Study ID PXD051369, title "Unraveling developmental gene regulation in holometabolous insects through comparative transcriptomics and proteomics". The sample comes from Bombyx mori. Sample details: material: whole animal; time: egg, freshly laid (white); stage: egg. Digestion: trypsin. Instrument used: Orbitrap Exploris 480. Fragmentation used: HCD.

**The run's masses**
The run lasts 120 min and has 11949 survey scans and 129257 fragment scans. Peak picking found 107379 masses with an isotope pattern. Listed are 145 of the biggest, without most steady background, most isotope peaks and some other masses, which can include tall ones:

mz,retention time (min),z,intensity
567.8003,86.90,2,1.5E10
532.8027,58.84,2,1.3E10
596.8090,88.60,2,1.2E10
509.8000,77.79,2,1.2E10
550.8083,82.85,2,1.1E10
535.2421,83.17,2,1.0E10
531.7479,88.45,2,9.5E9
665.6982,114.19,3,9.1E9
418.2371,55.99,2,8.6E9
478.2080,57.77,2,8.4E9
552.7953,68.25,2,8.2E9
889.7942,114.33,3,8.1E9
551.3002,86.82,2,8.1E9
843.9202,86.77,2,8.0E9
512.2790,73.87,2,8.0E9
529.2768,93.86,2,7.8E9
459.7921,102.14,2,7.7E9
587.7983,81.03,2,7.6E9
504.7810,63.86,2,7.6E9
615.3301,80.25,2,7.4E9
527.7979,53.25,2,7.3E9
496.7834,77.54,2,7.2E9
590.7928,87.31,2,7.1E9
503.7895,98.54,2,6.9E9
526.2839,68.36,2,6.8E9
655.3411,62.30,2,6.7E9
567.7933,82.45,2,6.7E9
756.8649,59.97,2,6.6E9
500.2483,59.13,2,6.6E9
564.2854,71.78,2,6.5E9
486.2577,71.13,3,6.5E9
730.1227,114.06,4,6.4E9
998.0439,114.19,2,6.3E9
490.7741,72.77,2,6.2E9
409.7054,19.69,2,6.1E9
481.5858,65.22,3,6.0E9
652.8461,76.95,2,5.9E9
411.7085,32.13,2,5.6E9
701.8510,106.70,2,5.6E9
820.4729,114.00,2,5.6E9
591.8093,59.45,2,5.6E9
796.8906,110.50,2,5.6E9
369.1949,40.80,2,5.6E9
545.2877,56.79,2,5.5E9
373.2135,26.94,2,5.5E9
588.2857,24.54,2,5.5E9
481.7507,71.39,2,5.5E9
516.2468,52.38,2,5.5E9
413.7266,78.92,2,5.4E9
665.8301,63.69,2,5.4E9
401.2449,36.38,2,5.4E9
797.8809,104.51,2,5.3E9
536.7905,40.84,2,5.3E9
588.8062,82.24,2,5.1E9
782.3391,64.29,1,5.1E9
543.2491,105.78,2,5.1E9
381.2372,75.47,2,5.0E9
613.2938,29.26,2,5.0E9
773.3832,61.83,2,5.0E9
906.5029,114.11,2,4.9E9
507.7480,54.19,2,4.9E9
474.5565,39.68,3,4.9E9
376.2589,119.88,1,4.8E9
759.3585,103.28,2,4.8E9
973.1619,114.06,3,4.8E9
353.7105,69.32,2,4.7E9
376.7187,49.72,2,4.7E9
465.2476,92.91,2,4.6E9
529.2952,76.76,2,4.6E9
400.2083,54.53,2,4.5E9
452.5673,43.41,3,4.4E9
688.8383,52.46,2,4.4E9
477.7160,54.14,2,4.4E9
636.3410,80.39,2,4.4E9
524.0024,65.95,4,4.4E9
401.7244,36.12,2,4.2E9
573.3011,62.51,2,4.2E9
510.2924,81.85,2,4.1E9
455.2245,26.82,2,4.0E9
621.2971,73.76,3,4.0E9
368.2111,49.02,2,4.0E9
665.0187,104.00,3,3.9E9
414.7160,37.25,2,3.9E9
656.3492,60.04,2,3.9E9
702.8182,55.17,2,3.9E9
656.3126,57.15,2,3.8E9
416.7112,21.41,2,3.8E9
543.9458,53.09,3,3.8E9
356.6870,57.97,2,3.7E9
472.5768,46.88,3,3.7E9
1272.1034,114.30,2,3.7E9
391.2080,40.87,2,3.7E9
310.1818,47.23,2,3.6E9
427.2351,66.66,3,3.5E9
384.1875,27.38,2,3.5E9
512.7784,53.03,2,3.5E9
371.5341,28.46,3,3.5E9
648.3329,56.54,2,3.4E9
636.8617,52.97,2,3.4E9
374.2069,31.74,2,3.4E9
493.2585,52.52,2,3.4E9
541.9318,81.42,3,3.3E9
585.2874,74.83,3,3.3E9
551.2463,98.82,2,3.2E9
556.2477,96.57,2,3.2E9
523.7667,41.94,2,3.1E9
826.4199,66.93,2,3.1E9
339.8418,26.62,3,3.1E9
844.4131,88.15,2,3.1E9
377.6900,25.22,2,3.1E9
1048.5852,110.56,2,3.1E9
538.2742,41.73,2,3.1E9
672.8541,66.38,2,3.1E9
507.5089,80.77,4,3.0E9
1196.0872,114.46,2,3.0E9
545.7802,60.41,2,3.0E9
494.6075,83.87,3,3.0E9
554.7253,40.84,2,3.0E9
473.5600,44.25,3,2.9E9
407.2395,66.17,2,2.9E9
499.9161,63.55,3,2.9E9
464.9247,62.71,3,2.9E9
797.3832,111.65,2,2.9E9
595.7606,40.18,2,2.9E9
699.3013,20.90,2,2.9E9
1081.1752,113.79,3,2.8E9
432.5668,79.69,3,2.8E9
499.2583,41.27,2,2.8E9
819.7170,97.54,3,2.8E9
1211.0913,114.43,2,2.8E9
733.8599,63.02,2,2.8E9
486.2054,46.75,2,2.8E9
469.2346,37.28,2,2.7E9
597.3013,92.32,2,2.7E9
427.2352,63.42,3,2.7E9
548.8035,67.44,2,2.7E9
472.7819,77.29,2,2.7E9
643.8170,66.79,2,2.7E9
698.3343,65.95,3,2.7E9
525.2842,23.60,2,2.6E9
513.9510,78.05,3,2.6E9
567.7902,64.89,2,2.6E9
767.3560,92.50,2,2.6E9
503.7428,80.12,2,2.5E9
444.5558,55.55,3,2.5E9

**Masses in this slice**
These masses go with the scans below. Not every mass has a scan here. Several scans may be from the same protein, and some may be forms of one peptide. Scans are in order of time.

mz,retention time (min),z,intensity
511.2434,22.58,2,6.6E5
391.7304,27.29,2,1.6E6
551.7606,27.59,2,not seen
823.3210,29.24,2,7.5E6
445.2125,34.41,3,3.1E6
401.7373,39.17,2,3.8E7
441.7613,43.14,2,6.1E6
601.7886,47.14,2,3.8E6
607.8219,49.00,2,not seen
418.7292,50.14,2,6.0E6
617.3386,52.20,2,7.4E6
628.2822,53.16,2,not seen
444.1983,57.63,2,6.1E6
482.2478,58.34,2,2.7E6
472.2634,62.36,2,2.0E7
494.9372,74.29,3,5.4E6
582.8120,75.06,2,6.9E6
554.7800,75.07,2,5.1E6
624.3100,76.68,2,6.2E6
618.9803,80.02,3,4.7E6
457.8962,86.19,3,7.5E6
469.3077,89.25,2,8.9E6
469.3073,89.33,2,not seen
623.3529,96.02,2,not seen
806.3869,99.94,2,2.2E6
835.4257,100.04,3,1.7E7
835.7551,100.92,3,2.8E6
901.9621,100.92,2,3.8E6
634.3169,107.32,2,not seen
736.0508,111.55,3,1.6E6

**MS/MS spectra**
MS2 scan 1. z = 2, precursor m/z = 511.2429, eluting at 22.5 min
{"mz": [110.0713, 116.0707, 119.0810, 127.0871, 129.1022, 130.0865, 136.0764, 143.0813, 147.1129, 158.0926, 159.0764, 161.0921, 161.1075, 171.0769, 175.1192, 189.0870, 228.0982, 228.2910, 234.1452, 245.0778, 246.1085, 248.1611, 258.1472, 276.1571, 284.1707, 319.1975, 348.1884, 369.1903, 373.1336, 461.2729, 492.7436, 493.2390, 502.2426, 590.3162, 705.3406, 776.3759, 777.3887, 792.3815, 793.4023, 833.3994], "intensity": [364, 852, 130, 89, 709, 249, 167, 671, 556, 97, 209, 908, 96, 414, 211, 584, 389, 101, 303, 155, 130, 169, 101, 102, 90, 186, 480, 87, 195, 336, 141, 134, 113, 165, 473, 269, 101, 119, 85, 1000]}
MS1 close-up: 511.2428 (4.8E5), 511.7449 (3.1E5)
Ion assignments: 147.11 = y1+, 234.15 = y2+, 348.19 = y3+, 461.27 = y4+, 590.32 = y5+, 705.34 = y6+, 776.38 = y7+, 833.40 = y8+, 189.09 = b2+, 246.11 = b3+, 129.10 = y1-H2O+, 130.09 = y1-NH3+, 171.08 = b2-H2O+, 228.10 = b3-H2O+, 161.09 = a2+, 502.24 = precursor-H2O++, 159.08 = internal TG, 245.08 = internal DE, 373.13 = internal GADE
Sequence: STGADEINSK - firm
Protein: Uncharacterized protein (A0A8R1WNL8)

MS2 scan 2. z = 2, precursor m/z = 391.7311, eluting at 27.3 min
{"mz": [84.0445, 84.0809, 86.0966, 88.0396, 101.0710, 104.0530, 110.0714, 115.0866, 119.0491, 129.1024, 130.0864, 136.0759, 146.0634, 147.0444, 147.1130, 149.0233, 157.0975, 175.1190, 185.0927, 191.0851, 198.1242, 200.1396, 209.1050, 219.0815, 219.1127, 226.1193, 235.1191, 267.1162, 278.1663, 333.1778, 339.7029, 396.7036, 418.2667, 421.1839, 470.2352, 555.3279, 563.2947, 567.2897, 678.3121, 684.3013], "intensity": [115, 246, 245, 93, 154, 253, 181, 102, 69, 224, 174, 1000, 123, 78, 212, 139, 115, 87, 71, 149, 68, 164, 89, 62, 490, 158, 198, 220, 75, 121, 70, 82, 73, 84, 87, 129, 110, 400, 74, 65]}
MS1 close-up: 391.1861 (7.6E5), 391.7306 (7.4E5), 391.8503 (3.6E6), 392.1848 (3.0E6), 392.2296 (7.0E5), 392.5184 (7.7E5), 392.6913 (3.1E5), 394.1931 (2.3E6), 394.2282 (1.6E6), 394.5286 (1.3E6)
Ion assignments: 147.11 = y1+, 418.27 = y4+, 555.33 = y5+, 278.17 = y5++, 129.10 = y1-H2O+, 130.09 = y1-NH3+, 200.14 = a2+, 84.08 = imm. K-NH3, 86.10 = imm. L/I, 110.07 = imm. H
Sequence: NLHASLK - fair
Protein: Uncharacterized protein (A0A8R1WNL8), if the peptide is right

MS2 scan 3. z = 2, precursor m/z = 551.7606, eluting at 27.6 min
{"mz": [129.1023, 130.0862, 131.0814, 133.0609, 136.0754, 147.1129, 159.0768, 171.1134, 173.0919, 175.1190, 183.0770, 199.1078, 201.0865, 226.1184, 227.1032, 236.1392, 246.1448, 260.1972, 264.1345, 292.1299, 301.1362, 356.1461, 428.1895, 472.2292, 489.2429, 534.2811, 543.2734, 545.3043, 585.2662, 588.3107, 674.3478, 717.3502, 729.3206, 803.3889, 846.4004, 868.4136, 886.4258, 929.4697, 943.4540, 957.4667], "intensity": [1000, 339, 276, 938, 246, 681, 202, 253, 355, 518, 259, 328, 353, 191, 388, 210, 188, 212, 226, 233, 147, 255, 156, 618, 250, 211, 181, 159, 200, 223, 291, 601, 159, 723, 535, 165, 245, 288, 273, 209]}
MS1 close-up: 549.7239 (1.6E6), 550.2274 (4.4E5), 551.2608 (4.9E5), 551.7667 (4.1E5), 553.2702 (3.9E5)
Ion assignments: 175.12 = y1+, 489.24 = y4+, 588.31 = y5+, 717.35 = y6+, 846.40 = y7+, 943.45 = y8+, 472.23 = y8++, 159.08 = b2+, 131.08 = a2+, 356.15 = internal PEE
Sequence: SAPEEVEQGR as its M+1 isotope - good
Protein: Cleavage stimulation factor 50 kDa subunit (A0A8R2AQI3)

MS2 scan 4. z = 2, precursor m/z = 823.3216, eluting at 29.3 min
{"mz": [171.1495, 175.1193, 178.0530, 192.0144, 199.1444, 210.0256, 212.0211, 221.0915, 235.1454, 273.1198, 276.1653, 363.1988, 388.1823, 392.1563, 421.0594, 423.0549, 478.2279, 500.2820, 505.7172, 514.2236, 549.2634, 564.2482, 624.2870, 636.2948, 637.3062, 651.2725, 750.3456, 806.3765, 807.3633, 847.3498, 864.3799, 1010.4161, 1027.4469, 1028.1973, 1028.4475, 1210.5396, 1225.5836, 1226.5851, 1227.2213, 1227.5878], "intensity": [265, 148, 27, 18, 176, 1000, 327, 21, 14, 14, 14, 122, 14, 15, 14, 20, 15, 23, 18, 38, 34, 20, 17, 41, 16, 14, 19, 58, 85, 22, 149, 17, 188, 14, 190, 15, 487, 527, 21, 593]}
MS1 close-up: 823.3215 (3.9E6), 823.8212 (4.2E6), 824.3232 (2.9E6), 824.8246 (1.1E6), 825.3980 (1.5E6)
Ion assignments: no ion series assigned
Sequence: unknown

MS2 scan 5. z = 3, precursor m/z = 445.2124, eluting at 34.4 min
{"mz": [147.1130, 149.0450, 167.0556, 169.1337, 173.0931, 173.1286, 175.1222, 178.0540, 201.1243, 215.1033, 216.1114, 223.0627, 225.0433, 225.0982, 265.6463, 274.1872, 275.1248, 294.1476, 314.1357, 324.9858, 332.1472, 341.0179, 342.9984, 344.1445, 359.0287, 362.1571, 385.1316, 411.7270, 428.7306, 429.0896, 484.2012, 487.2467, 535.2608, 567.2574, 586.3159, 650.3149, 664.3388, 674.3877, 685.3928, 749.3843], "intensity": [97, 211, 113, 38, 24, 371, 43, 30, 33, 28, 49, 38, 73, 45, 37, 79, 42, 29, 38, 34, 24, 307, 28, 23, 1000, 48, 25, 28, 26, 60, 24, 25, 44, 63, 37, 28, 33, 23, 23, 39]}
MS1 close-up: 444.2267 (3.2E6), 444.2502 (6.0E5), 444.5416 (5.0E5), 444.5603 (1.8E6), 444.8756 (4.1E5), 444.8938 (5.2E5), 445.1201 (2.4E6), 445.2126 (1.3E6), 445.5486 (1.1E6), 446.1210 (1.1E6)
Ion assignments: 147.11 = y1+, 650.31 = y5+, 749.38 = y6+, 487.25 = y8++, 567.26 = y9++, 201.12 = b2+, 586.32 = y5-CH4SO+, 685.39 = y6-CH4SO+, 535.26 = y9-CH4SO++, 173.13 = a2+
Sequence: TVC[+57.0215]SHVENM[+15.9949]IK - firm
Protein: Large ribosomal subunit protein uL6 (RpL9, Q5UAT1)

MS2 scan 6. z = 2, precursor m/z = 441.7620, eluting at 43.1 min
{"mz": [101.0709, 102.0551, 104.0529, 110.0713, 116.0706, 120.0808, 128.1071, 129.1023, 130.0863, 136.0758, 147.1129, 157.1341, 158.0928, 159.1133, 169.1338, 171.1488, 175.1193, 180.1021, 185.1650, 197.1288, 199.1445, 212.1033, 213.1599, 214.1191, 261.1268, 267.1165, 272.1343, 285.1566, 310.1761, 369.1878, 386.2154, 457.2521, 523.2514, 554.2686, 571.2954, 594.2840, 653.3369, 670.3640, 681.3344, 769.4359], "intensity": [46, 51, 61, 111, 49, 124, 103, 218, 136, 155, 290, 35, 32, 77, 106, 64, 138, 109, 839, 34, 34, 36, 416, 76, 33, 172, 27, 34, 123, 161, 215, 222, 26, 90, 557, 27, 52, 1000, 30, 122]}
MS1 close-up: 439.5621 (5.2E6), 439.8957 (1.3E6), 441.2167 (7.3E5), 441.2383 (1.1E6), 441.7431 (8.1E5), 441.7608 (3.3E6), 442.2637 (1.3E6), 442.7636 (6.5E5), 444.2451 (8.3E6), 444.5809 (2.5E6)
Ion assignments: 175.12 = y1+, 386.22 = y3+, 457.25 = y4+, 571.30 = y5+, 670.36 = y6+, 769.44 = y7+, 213.16 = b2+, 158.09 = y1-NH3+, 272.13 = y2-NH3+, 369.19 = y3-NH3+, 554.27 = y5-NH3+, 653.34 = y6-NH3+, 185.17 = a2+, 171.15 = internal VV-CO, 199.14 = internal VV, 212.10 = internal PN, 214.12 = internal VN, 285.16 = internal VNA
Sequence: LVVNAPNR - firm
Protein: Uncharacterized protein (A0A8R1WNL8)

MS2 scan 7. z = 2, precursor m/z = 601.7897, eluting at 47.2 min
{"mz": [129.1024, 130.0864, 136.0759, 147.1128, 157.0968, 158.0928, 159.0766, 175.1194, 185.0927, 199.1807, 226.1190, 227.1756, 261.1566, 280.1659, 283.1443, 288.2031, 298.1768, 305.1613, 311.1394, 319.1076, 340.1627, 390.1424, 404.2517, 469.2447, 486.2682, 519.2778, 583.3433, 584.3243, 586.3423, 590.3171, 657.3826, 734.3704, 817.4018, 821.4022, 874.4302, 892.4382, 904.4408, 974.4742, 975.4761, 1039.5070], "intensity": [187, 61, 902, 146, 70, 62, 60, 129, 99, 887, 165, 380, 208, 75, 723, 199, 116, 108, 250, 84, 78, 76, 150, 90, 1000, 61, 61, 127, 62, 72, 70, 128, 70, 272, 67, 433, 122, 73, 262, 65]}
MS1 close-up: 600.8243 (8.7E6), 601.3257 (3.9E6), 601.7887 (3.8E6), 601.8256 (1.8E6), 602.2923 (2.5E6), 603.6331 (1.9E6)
Ion assignments: 147.11 = y1+, 404.25 = y4+, 519.28 = y5+, 590.32 = y6+, 734.37 = y8+, 821.40 = y9+, 892.44 = y10+, 1039.51 = y11+, 311.14 = b2+, 129.10 = y1-H2O+, 130.09 = y1-NH3+, 874.43 = y10-H2O+, 283.14 = a2+, 159.08 = internal AS, 136.08 = imm. Y
Sequence: YFASGSADGSIK - firm
Protein: Cleavage stimulation factor 50 kDa subunit (A0A8R2AQI3)

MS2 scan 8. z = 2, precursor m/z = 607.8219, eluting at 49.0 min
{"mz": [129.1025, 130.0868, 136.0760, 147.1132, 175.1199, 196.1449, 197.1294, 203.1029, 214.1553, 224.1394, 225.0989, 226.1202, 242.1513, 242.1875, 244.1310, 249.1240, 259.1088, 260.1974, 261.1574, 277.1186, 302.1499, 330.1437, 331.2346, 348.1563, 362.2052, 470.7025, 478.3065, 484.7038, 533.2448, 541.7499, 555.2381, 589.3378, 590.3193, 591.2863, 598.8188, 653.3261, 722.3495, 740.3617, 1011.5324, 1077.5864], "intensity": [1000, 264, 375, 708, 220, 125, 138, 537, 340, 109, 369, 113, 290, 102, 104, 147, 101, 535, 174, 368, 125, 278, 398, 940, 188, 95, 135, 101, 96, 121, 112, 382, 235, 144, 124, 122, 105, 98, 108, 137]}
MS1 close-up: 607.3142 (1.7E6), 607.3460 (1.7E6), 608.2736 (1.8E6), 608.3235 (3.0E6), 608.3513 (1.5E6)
Ion assignments: 147.11 = y1+, 261.16 = y2+, 362.21 = y3+, 1077.59 = y10+, 225.10 = b2+, 653.33 = b6+, 740.36 = b7+, 129.10 = y1-H2O+, 130.09 = y1-NH3+, 244.13 = y2-NH3+, 722.35 = b7-H2O+, 598.82 = precursor-H2O++
Sequence: HSVTLDSITNK - firm
Protein: Uncharacterized protein (A0A8R1WNL8)

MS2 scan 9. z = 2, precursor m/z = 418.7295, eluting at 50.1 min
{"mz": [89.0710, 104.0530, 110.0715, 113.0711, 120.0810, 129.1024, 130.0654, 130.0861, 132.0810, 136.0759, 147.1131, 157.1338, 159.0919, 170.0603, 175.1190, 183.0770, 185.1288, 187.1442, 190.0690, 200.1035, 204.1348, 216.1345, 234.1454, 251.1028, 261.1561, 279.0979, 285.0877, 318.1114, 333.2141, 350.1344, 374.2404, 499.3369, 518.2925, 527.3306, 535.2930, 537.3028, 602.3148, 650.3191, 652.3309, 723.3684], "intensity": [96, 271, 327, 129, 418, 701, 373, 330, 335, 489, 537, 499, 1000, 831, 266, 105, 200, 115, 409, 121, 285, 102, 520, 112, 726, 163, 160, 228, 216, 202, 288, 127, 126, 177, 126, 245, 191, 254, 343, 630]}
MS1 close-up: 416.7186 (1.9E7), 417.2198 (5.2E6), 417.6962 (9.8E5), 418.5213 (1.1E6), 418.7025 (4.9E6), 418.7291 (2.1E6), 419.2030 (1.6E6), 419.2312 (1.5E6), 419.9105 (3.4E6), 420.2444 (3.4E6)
Ion assignments: 147.11 = y1+, 204.13 = y2+, 261.16 = y3+, 374.24 = y4+, 537.30 = y5+, 652.33 = y6+, 723.37 = y7+, 185.13 = b2+, 129.10 = y1-H2O+, 130.09 = y1-NH3+, 157.13 = a2+, 350.13 = internal ADY, 136.08 = imm. Y
Sequence: IADYLGGK - firm
Protein: Uncharacterized protein (A0A8R1WNL8)

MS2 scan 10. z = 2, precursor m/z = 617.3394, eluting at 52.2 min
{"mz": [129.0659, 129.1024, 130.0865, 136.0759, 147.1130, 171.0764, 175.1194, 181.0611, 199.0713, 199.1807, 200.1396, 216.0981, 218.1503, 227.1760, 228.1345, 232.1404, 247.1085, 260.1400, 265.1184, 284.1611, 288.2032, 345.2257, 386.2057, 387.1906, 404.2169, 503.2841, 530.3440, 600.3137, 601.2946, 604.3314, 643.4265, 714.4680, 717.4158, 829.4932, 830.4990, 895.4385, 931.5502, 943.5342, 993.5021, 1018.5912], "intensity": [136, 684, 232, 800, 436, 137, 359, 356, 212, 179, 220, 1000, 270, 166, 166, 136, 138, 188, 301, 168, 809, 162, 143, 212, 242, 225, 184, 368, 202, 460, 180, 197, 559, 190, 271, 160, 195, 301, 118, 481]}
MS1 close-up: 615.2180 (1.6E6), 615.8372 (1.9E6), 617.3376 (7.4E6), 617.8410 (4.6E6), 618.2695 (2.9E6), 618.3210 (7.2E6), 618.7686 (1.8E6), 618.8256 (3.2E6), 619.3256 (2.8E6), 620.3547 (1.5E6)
Ion assignments: 147.11 = y1+, 404.22 = y3+, 503.28 = y4+, 604.33 = y5+, 717.42 = y6+, 830.50 = y7+, 931.55 = y8+, 216.10 = b2+, 129.10 = y1-H2O+, 130.09 = y1-NH3+, 386.21 = y3-H2O+, 387.19 = y3-NH3+, 199.07 = b2-NH3+
Sequence: SQSTIITVQEK - firm
Protein: Uncharacterized protein (A0A8R1WNL8)

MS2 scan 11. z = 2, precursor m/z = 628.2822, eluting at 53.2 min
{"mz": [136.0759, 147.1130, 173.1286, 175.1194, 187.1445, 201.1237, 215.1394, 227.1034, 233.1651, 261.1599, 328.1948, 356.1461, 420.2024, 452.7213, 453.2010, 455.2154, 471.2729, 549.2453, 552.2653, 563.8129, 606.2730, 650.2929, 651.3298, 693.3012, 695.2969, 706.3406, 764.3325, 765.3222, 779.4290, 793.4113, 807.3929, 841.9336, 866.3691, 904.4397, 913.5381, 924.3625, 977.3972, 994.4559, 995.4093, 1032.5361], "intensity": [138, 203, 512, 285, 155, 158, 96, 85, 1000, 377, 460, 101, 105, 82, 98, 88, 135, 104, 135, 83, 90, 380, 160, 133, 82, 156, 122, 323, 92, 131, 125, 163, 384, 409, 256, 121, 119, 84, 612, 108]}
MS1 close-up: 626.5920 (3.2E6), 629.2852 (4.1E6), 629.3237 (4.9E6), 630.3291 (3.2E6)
Ion assignments: 175.12 = y1+, 420.20 = y3+, 549.25 = y4+, 606.27 = y5+, 693.30 = y6+, 764.33 = y7+, 924.36 = y8+, 995.41 = y9+, 261.16 = b2+, 650.29 = b6+, 977.40 = y9-H2O+, 233.17 = a2+
Sequence: LFAC[+57.0215]ASGENMR - firm
Protein: Uncharacterized protein (A0A8R1WNL8)

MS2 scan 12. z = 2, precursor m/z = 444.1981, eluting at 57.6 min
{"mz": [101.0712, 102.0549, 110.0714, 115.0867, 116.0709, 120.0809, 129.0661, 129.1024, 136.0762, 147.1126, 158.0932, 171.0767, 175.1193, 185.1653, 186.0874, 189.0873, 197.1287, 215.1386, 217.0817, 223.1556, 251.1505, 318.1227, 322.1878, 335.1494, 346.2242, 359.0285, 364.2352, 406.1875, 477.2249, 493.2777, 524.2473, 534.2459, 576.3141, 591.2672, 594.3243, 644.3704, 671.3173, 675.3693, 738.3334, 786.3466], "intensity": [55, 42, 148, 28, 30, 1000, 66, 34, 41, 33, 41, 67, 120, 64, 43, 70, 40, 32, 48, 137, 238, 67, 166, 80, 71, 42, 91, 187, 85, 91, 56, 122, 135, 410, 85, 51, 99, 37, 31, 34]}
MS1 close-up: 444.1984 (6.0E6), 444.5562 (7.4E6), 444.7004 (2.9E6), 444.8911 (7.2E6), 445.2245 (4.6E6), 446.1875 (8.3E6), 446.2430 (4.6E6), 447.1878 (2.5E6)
Ion assignments: 175.12 = y1+, 322.19 = y2+, 524.25 = y4+, 671.32 = y5+, 786.35 = y6+, 217.08 = b2+, 158.09 = y1-NH3+, 189.09 = a2+, 120.08 = imm. F
Sequence: TDFSDFR - firm
Protein: HEAT repeat-containing protein 5B (A0A8R2LWG1)
Further peaks fit a co-eluting peptide: HLIETFGGAAC[+57.0215]R/3 at m/z 444.56, with 251.15 = b2+, 335.15 = y2+, 364.24 = b3+, 406.19 = y3+, 477.22 = y4+, 493.28 = b4+, 534.25 = y5+, 591.27 = y6+, 594.32 = b5+, 738.33 = y7+

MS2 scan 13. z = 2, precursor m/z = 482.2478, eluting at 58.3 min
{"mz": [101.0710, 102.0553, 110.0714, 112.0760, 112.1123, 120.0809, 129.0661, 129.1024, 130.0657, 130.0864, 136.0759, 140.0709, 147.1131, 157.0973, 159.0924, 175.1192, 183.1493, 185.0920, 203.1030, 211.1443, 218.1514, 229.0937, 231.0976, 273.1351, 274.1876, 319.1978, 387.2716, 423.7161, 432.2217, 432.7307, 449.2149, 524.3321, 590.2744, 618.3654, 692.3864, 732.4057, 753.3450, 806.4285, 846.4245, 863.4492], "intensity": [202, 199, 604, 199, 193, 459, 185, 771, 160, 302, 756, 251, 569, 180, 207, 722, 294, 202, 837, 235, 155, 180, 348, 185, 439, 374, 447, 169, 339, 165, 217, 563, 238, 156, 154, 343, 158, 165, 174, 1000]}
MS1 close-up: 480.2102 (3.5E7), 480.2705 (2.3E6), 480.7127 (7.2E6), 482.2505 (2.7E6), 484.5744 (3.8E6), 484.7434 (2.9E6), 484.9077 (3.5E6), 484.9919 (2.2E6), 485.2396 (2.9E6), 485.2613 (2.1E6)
Ion assignments: 147.11 = y1+, 218.15 = y2+, 319.20 = y3+, 618.37 = y5+, 732.41 = y6+, 231.10 = b2+, 129.10 = y1-H2O+, 130.09 = y1-NH3+, 203.10 = a2+, 102.06 = imm. E, 159.09 = imm. W
Sequence: TENWLTAK as its M+1 isotope - good
Protein: Uncharacterized protein (A0A8R1WNL8)

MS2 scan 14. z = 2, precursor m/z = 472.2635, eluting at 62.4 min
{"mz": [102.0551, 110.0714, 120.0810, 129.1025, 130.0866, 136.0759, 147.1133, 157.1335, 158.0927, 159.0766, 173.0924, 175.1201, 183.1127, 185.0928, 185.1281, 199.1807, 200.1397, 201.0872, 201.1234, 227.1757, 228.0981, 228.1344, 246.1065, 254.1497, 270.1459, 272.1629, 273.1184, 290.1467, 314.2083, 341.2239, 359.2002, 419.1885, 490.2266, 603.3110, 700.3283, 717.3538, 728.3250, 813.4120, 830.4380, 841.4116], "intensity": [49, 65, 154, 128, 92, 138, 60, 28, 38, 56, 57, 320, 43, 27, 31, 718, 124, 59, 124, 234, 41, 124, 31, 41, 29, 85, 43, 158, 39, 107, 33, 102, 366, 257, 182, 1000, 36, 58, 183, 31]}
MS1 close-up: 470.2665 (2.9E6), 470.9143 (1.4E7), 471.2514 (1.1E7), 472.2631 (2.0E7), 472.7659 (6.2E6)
Ion assignments: 175.12 = y1+, 290.15 = y2+, 419.19 = y3+, 490.23 = y4+, 603.31 = y5+, 717.35 = y6+, 830.44 = y7+, 227.18 = b2+, 158.09 = y1-NH3+, 273.12 = y2-NH3+, 700.33 = y6-NH3+, 813.41 = y7-NH3+, 199.18 = a2+, 157.13 = internal LA-CO, 173.09 = internal AE-CO, 185.13 = internal LA, 200.14 = internal LN-CO, 201.09 = internal AE, 228.13 = internal LN, 102.06 = imm. E
Sequence: LLNLAEDR - firm
Protein: Uncharacterized protein (A0A8R1WNL8)

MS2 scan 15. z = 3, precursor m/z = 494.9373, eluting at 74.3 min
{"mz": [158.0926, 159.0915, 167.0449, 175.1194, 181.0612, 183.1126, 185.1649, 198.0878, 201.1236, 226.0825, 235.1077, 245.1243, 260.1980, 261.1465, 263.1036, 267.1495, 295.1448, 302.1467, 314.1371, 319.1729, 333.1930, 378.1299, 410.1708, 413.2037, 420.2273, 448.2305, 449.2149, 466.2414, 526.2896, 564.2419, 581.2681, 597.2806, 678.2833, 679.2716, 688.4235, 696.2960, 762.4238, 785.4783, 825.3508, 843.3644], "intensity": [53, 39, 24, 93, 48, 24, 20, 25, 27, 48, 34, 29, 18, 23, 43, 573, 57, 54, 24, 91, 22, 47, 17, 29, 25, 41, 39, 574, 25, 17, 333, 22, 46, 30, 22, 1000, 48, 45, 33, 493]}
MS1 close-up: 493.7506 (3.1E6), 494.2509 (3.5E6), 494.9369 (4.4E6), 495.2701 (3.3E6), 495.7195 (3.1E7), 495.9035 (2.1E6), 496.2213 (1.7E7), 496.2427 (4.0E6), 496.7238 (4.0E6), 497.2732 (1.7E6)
Ion assignments: 260.20 = y2+, 688.42 = y6+, 785.48 = y7+, 466.24 = b5+, 597.28 = b6+, 448.23 = b5-H2O+
Sequence: GIHSAMTPTDVLIK - good
Protein: Uncharacterized protein (A0A8R1WNL8)

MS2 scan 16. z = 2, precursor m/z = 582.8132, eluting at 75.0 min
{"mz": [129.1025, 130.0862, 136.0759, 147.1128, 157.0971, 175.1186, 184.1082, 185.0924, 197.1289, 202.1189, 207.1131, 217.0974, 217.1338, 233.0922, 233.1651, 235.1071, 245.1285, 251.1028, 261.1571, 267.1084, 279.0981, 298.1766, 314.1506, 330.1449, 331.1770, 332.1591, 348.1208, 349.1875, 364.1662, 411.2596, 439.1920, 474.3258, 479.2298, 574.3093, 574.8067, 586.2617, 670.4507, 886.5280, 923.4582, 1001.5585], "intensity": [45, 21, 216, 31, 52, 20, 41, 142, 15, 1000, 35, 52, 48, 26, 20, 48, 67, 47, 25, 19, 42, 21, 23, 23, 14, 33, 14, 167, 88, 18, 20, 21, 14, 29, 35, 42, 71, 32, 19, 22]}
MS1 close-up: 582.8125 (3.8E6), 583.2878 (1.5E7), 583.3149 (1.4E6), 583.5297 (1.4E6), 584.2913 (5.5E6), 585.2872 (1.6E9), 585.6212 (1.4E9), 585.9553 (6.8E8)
Ion assignments: 147.11 = y1+, 474.33 = y4+, 670.45 = y6+, 886.53 = y8+, 1001.56 = y9+, 279.10 = b2+, 129.10 = y1-H2O+, 130.09 = y1-NH3+, 348.12 = b3-H2O+, 251.10 = a2+, 136.08 = imm. Y
Sequence: YDSEPVTLLK - firm
Protein: Uncharacterized protein (A0A8R1WNL8)

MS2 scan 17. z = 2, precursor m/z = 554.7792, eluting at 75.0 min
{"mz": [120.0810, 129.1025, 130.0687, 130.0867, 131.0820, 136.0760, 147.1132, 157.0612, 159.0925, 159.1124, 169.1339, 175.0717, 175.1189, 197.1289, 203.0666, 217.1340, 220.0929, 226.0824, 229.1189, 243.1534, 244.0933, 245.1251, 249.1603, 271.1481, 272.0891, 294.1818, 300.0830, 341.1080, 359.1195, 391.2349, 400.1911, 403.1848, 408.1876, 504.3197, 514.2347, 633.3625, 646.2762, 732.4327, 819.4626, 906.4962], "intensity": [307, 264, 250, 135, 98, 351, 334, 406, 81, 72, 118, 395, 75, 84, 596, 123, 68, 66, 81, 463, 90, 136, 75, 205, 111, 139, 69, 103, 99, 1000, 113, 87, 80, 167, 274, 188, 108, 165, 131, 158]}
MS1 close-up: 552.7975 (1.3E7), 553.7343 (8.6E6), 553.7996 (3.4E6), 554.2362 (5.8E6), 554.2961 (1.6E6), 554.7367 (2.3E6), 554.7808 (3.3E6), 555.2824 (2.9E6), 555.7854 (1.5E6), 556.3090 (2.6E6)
Ion assignments: 147.11 = y1+, 294.18 = y2+, 391.23 = y3+, 504.32 = y4+, 633.36 = y5+, 732.43 = y6+, 819.46 = y7+, 906.50 = y8+, 203.07 = b2+, 129.10 = y1-H2O+, 130.09 = y1-NH3+, 272.09 = b3-H2O+, 359.12 = b4-H2O+, 175.07 = a2+, 229.12 = internal VE, 403.18 = internal SSVE, 120.08 = imm. F
Sequence: SDSSVEIPFK - firm
Protein: Uncharacterized protein (A0A8R1WNL8)

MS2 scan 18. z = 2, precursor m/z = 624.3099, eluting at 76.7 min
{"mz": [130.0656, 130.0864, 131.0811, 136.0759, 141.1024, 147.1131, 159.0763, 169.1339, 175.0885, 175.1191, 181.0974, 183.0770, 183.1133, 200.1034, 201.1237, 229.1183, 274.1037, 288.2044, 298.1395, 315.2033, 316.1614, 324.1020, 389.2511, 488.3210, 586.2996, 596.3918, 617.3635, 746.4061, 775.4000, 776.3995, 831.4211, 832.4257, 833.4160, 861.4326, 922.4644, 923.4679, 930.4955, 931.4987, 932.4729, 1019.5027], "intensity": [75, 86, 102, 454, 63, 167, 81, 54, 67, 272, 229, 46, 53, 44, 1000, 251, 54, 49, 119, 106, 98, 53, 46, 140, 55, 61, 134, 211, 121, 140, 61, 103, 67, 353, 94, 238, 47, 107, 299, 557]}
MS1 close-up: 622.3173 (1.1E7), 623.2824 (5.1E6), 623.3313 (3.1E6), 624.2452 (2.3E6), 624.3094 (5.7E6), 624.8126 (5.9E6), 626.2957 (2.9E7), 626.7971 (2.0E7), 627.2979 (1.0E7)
Ion assignments: 175.12 = y1+, 288.20 = y2+, 488.32 = y4+, 617.36 = y5+, 746.41 = y6+, 861.43 = y7+, 932.47 = y8+, 1019.50 = y9+, 229.12 = b2+, 298.14 = b3-H2O+, 201.12 = a2+, 131.08 = internal SA-CO, 159.08 = internal SA, 274.10 = internal SAD
Sequence: DLSADEESLIR - firm
Protein: Uncharacterized protein (A0A8R1WNL8)

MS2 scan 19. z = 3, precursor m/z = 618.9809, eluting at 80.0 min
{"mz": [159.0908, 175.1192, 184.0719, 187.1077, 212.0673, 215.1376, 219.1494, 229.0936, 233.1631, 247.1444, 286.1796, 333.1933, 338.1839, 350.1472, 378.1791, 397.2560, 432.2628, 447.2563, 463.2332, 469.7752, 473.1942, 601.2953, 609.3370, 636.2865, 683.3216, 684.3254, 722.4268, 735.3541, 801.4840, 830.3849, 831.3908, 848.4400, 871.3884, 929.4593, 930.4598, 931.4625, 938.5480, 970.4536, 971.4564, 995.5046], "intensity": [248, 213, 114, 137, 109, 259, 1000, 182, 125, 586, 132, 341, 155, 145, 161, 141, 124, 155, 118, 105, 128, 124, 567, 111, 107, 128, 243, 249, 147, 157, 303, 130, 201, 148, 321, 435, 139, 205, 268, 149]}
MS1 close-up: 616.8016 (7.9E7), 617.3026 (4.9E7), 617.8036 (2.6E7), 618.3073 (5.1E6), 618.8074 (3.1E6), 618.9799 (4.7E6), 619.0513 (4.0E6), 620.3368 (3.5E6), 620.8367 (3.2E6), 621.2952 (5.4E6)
Ion assignments: 397.26 = y3+, 609.34 = y5+, 722.43 = y6+, 229.09 = b2+, 212.07 = b2-NH3+
Sequence: NNTSEGLDTSILPDHLK as its M+1 isotope - good
Protein: Uncharacterized protein (A0A8R1WNL8)

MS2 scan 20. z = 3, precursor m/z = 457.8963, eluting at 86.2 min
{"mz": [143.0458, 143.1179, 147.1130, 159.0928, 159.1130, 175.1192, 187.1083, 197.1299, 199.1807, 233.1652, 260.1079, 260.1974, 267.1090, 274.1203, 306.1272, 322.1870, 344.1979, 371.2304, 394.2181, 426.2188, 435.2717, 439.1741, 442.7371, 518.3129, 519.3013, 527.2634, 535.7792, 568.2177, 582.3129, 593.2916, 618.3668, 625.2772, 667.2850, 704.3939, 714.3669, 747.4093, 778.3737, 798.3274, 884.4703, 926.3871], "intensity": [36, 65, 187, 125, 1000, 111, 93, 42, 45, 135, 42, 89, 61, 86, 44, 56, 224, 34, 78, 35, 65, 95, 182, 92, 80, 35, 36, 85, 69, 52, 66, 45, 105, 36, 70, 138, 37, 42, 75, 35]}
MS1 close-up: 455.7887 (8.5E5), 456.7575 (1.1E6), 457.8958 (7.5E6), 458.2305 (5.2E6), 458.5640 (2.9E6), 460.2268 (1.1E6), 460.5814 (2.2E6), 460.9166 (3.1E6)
Ion assignments: 147.11 = y1+, 260.20 = y2+, 519.30 = y4+, 618.37 = y5+, 747.41 = y6+, 884.47 = y7+, 442.74 = y7++, 535.78 = y8++, 593.29 = y9++, 187.11 = b2+, 625.28 = b5+, 371.23 = y3-NH3+, 527.26 = y8-NH3++, 159.11 = a2+, 260.11 = internal MQ, 267.11 = internal HE, 439.17 = internal DWH, 568.22 = internal DWHE, 159.09 = imm. W
Sequence: SVDWHEVMQLK - firm
Protein: Uncharacterized protein (A0A8R1WNL8)

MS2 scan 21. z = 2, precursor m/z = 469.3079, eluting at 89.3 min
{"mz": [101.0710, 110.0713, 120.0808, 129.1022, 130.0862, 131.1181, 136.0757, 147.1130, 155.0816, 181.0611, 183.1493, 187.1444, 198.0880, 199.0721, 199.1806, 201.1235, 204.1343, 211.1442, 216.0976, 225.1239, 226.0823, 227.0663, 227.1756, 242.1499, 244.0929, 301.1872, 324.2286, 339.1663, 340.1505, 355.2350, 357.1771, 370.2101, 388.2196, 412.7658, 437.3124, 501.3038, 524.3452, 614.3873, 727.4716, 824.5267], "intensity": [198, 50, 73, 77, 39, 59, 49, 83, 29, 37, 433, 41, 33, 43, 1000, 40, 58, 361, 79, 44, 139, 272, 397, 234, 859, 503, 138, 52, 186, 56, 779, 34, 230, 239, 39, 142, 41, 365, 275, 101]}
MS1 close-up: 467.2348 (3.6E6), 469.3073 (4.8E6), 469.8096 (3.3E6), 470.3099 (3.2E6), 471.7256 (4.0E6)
Ion assignments: 147.11 = y1+, 204.13 = y2+, 301.19 = y3+, 388.22 = y4+, 501.30 = y5+, 614.39 = y6+, 727.47 = y7+, 824.53 = y8+, 412.77 = y8++, 211.14 = b2+, 324.23 = b3+, 437.31 = b4+, 129.10 = y1-H2O+, 130.09 = y1-NH3+, 370.21 = y4-H2O+, 242.15 = y5-H2O++, 355.24 = y7-H2O++, 183.15 = a2+, 155.08 = internal PG, 199.18 = internal LL-CO, 201.12 = internal LS, 227.18 = internal LL, 524.35 = internal PLLLS
Sequence: LPLLLSPGK - firm
Protein: Uncharacterized protein (A0A8R1WNL8)

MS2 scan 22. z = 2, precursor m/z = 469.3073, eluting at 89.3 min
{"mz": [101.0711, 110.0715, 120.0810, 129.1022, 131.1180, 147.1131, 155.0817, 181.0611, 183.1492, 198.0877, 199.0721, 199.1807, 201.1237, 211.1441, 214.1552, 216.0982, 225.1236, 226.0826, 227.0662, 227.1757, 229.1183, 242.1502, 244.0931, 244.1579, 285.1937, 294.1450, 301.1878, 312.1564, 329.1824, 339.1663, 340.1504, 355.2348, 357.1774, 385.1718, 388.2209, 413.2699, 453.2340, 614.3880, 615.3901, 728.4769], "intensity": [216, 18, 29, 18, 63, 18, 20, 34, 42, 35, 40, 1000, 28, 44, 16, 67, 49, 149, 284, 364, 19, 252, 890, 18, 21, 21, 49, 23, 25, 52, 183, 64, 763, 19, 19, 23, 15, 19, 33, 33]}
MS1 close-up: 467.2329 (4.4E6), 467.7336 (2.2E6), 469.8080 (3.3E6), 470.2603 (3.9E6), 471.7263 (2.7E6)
Same precursor as scan 21 and at about the same time. Shared peaks include that scan's b2+, y1+, y3+, y4+ and y6+.
Ion assignments: 147.11 = y1+, 301.19 = y3+, 388.22 = y4+, 614.39 = y6+, 211.14 = b2+, 129.10 = y1-H2O+, 242.15 = y5-H2O++, 355.23 = y7-H2O++, 183.15 = a2+
Sequence: LPLLLSPGK - good
Protein: Uncharacterized protein (A0A8R1WNL8)

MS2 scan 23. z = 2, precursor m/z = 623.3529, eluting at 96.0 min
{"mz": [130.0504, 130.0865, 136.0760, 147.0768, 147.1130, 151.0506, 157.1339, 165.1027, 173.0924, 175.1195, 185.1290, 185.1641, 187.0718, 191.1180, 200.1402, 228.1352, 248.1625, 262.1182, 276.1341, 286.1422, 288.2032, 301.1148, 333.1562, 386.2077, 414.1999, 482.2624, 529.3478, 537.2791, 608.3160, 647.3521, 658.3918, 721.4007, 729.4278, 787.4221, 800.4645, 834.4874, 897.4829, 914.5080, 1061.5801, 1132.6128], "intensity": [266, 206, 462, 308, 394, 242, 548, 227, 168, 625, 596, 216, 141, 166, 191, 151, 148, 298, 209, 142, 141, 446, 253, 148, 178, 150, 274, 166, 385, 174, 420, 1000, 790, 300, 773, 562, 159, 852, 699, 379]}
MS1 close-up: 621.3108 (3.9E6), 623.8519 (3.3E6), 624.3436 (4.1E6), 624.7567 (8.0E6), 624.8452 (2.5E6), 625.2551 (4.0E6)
Ion assignments: 175.12 = y1+, 288.20 = y2+, 529.35 = y4+, 658.39 = y5+, 729.43 = y6+, 800.46 = y7+, 914.51 = y8+, 1061.58 = y9+, 1132.61 = y10+, 185.13 = b2+, 897.48 = y8-NH3+, 157.13 = a2+, 262.12 = internal FN, 333.16 = internal AFN
Sequence: IAFNAAEQLLR - firm
Protein: HEAT repeat-containing protein 5B (A0A8R2LWG1)
Further peaks fit a co-eluting peptide: GENLILAFSQR/2 at m/z 624.34, with 187.07 = b2+, 301.11 = b3+, 414.20 = b4+, 537.28 = y4+, 608.32 = y5+, 721.40 = y6+, 834.49 = y7+

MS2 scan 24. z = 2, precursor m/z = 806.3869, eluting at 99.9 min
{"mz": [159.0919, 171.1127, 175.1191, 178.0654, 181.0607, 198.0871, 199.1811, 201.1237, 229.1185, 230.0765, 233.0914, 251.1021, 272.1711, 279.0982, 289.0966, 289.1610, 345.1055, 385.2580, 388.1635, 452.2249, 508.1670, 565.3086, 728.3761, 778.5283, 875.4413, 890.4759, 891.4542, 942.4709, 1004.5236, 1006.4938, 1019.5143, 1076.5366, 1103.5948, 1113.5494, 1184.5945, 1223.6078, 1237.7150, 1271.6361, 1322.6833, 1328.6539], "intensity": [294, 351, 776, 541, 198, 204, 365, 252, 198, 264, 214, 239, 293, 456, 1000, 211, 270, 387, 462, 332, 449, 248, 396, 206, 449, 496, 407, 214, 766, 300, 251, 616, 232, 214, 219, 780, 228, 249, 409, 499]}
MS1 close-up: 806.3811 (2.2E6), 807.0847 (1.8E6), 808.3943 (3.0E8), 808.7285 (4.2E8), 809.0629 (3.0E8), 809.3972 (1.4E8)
Ion assignments: 175.12 = y1+, 272.17 = y2+, 385.26 = y3+, 890.48 = y8+, 1019.51 = y9+, 1076.54 = y10+, 1223.61 = y11+, 1322.68 = y12+, 289.10 = b2+, 388.16 = b3+
Sequence: C[+57.0215]QVFGEGFSVDLPR as its M+1 isotope - firm
Protein: Uncharacterized protein (A0A8R1WNL8)

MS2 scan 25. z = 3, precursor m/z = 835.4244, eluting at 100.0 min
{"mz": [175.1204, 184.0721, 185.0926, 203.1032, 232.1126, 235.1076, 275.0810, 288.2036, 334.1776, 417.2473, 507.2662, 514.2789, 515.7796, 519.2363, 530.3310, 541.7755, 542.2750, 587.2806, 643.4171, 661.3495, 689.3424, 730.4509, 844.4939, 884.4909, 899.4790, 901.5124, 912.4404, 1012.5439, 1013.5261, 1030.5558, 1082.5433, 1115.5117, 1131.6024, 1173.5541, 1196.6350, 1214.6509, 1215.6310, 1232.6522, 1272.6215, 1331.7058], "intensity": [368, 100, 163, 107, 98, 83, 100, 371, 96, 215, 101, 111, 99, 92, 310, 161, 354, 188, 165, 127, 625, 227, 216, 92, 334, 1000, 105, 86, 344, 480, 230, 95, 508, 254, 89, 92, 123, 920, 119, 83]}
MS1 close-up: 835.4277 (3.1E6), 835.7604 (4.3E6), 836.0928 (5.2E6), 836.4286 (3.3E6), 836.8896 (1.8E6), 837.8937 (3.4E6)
Ion assignments: 175.12 = y1+, 288.20 = y2+, 417.25 = y3+, 530.33 = y4+, 643.42 = y5+, 730.45 = y6+, 844.49 = y7+, 901.51 = y8+, 1030.56 = y9+, 515.78 = y9++, 1131.60 = y10+, 1232.65 = y11+, 334.18 = b3+, 542.28 = b5+, 689.34 = b6+, 899.48 = b8+, 1013.53 = b9+, 507.27 = b9++, 1173.55 = b10+, 587.28 = b10++, 1272.62 = b11+, 884.49 = y8-NH3+, 1012.54 = y9-H2O+, 1214.65 = y11-H2O+, 1215.63 = y11-NH3+, 514.28 = a5+, 661.35 = a6+, 185.09 = internal TT-H2O, 203.10 = internal TT, 235.11 = internal YA, 275.08 = internal NC[+57.0215], 519.24 = internal YAHF
Sequence: AVYAHFPINC[+57.0215]VTTEGNSIIEIR - firm
Protein: Large ribosomal subunit protein uL6 (RpL9, Q5UAT1)

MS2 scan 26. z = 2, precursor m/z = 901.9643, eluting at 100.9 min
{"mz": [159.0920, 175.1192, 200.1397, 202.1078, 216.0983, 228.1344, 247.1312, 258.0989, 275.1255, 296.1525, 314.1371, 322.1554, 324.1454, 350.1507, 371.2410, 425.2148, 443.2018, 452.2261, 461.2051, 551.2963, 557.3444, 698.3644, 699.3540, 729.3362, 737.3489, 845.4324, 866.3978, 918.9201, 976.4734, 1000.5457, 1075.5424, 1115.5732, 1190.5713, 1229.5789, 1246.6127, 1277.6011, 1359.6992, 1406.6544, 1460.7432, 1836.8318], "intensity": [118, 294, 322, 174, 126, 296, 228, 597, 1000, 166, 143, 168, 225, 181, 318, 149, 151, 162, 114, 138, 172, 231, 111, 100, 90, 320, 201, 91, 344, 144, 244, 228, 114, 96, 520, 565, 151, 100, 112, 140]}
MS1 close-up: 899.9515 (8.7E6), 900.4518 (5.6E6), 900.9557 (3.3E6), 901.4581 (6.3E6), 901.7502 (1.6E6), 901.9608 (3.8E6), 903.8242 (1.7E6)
Ion assignments: 175.12 = y1+, 371.24 = y3+, 557.34 = y5+, 1000.55 = y9+, 1115.57 = y10+, 1246.61 = y11+, 1359.70 = y12+, 1460.74 = y13+, 228.13 = b2+, 1229.58 = y11-NH3+, 425.21 = b4-H2O+, 200.14 = a2+, 461.21 = internal TIMD
Sequence: NLNTIMDNTLDSVPVR as its M+1 isotope - firm
Protein: Uncharacterized protein (A0A8R1WNL8)

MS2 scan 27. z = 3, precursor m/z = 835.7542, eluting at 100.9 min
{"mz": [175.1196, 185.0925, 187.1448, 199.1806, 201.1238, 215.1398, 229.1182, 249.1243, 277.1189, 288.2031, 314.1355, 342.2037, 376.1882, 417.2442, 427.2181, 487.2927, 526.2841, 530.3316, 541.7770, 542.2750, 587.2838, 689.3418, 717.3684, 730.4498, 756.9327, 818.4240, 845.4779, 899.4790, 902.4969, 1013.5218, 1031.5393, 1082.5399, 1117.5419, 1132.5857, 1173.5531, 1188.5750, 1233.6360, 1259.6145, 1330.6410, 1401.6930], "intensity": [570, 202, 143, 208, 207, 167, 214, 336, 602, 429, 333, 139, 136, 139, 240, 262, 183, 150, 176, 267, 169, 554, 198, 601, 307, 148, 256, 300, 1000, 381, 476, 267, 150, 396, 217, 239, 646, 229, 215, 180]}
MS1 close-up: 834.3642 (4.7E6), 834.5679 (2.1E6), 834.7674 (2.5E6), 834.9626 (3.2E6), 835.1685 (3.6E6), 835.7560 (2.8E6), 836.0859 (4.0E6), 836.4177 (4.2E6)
Relative to scan 25, the neutral mass is about 0.99 Da heavier. Shared peaks include scan 25's b9+, b10+, b10++, y1+, y2+, y3+, y4+ and y6+. Moved by the same mass: scan 25's y7+ to 845.48, y8+ to 902.50, y9+ to 1031.54, y10+ to 1132.59, y11+ to 1233.64.
Ion assignments: 175.12 = y1+, 288.20 = y2+, 417.24 = y3+, 530.33 = y4+, 730.45 = y6+, 845.48 = y7+, 902.50 = y8+, 1031.54 = y9+, 1132.59 = y10+, 1233.64 = y11+, 542.28 = b5+, 689.34 = b6+, 899.48 = b8+, 1013.52 = b9+, 1173.55 = b10+, 587.28 = b10++, 201.12 = internal VT
Sequence: AVYAHFPINC[+57.0215]VTTEGN[+0.9840]SIIEIR - firm
Protein: Large ribosomal subunit protein uL6 (RpL9, Q5UAT1)

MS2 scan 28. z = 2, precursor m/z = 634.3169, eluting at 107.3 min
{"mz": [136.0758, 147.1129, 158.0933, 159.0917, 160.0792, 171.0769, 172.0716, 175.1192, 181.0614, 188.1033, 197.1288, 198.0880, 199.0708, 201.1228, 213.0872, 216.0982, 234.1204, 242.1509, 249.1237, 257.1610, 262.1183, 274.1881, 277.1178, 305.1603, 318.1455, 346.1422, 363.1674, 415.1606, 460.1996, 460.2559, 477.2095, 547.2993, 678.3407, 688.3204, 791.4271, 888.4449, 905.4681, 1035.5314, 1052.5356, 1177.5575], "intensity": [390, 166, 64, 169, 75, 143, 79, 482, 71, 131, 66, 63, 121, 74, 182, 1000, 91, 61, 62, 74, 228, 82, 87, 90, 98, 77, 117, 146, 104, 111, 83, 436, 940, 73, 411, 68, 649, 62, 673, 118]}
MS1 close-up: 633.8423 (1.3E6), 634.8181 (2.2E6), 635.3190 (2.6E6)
Ion assignments: 175.12 = y1+, 274.19 = y2+, 547.30 = y4+, 678.34 = y5+, 791.43 = y6+, 905.47 = y7+, 1052.54 = y8+, 216.10 = b2+, 363.17 = b3+, 477.21 = b4+, 158.09 = y1-NH3+, 257.16 = y2-NH3+, 888.44 = y7-NH3+, 198.09 = b2-H2O+, 199.07 = b2-NH3+, 346.14 = b3-NH3+, 188.10 = a2+, 262.12 = internal NF, 159.09 = imm. W
Sequence: TNFNIMSWVR - firm
Protein: Uncharacterized protein (A0A8R1WNL8)

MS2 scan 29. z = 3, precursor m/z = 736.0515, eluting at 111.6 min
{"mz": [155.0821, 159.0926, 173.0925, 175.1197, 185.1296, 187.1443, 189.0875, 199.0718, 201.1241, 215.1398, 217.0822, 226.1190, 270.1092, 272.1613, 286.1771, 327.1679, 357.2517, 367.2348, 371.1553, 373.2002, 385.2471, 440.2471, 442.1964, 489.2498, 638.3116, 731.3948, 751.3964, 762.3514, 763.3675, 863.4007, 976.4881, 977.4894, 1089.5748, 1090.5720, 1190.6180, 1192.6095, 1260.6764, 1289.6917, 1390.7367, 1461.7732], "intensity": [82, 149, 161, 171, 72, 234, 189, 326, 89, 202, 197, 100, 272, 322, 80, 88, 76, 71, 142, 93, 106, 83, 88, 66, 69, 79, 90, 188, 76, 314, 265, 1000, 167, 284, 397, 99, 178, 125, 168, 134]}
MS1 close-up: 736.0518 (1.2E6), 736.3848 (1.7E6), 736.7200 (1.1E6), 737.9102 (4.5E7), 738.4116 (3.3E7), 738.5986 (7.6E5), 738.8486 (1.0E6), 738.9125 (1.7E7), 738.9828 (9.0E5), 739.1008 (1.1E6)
Ion assignments: 175.12 = y1+, 762.35 = y6+, 863.40 = y7+, 976.49 = y8+, 1089.57 = y9+, 1190.62 = y10+, 1289.69 = y11+, 1390.74 = y12+, 1461.77 = y13+, 731.39 = y13++, 217.08 = b2+, 199.07 = b2-H2O+, 270.11 = b3-H2O+, 371.16 = b4-H2O+, 442.20 = b5-H2O+, 189.09 = a2+, 155.08 = internal TA-H2O, 173.09 = internal TA, 185.13 = internal AL, 187.14 = internal TL-CO, 201.12 = internal TV, 215.14 = internal TL, 272.16 = internal ATV, 286.18 = internal TAL, 385.25 = internal LATV
Sequence: DTATATALATVTLLTGHEYTR - firm
Protein: Uncharacterized protein (A0A8R1WNL8)

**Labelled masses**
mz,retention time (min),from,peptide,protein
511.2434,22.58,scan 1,STGADEINSK,Uncharacterized protein (A0A8R1WNL8)
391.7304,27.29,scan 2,NLHASLK (uncertain),"Uncharacterized protein (A0A8R1WNL8), if the peptide is right"
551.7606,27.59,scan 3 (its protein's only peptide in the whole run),SAPEEVEQGR as its M+1 isotope,Cleavage stimulation factor 50 kDa subunit (A0A8R2AQI3) (rests on one peptide)
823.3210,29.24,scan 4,not assigned,-
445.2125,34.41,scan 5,TVC[+57.0215]SHVENM[+15.9949]IK,RpL9
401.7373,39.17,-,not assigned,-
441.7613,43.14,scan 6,LVVNAPNR,Uncharacterized protein (A0A8R1WNL8)
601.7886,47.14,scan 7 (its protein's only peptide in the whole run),YFASGSADGSIK,Cleavage stimulation factor 50 kDa subunit (A0A8R2AQI3) (rests on one peptide)
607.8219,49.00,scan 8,HSVTLDSITNK,Uncharacterized protein (A0A8R1WNL8)
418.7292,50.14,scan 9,IADYLGGK,Uncharacterized protein (A0A8R1WNL8)
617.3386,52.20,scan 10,SQSTIITVQEK,Uncharacterized protein (A0A8R1WNL8)
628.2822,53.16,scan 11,LFAC[+57.0215]ASGENMR,Uncharacterized protein (A0A8R1WNL8)
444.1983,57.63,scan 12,TDFSDFR,HEAT repeat-containing protein 5B (A0A8R2LWG1)
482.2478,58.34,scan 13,TENWLTAK as its M+1 isotope,Uncharacterized protein (A0A8R1WNL8)
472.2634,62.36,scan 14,LLNLAEDR,Uncharacterized protein (A0A8R1WNL8)
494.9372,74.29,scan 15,GIHSAMTPTDVLIK,Uncharacterized protein (A0A8R1WNL8)
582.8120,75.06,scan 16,YDSEPVTLLK,Uncharacterized protein (A0A8R1WNL8)
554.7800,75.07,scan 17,SDSSVEIPFK,Uncharacterized protein (A0A8R1WNL8)
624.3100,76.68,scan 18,DLSADEESLIR,Uncharacterized protein (A0A8R1WNL8)
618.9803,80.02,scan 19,NNTSEGLDTSILPDHLK as its M+1 isotope,Uncharacterized protein (A0A8R1WNL8)
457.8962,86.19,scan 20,SVDWHEVMQLK,Uncharacterized protein (A0A8R1WNL8)
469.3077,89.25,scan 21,LPLLLSPGK,Uncharacterized protein (A0A8R1WNL8)
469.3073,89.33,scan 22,LPLLLSPGK,Uncharacterized protein (A0A8R1WNL8)
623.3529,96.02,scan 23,IAFNAAEQLLR,HEAT repeat-containing protein 5B (A0A8R2LWG1)
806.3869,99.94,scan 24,C[+57.0215]QVFGEGFSVDLPR as its M+1 isotope,Uncharacterized protein (A0A8R1WNL8)
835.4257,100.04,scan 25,AVYAHFPINC[+57.0215]VTTEGNSIIEIR,RpL9
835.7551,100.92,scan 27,AVYAHFPINC[+57.0215]VTTEGN[+0.9840]SIIEIR,RpL9
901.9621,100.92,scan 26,NLNTIMDNTLDSVPVR as its M+1 isotope,Uncharacterized protein (A0A8R1WNL8)
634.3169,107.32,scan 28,TNFNIMSWVR,Uncharacterized protein (A0A8R1WNL8)
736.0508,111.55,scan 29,DTATATALATVTLLTGHEYTR,Uncharacterized protein (A0A8R1WNL8)

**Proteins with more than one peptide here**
- Scans 1, 6, 8, 9, 10, 11, 13, 14, 15, 16, 17, 18, 19, 20, 21, 22, 24, 26, 28 and 29: 19 peptides of Uncharacterized protein (A0A8R1WNL8). These scans cover residues 14-21, 92-101, 108-118, 145-155, 226-241, 309-322, 348-355, 391-400, 463-473, 508-518, 556-563, 583-591, 789-796, 824-833, 894-903, 923-936, 987-997, 1081-1101 and 1110-1126 of its 1194 residues. Scan 2 may belong here too.
- Scans 3 and 7: 2 peptides of Cleavage stimulation factor 50 kDa subunit (A0A8R2AQI3). These scans cover residues 152-161 and 279-290 of its 433 residues.
- Scans 5, 25 and 27: 2 peptides of Large ribosomal subunit protein uL6 (RpL9, Q5UAT1). These scans cover residues 70-80 and 92-113 of its 190 residues.
- Scans 12 and 23: 2 peptides of HEAT repeat-containing protein 5B (A0A8R2LWG1). These scans cover residues 537-547 and 2064-2070 of its 2070 residues.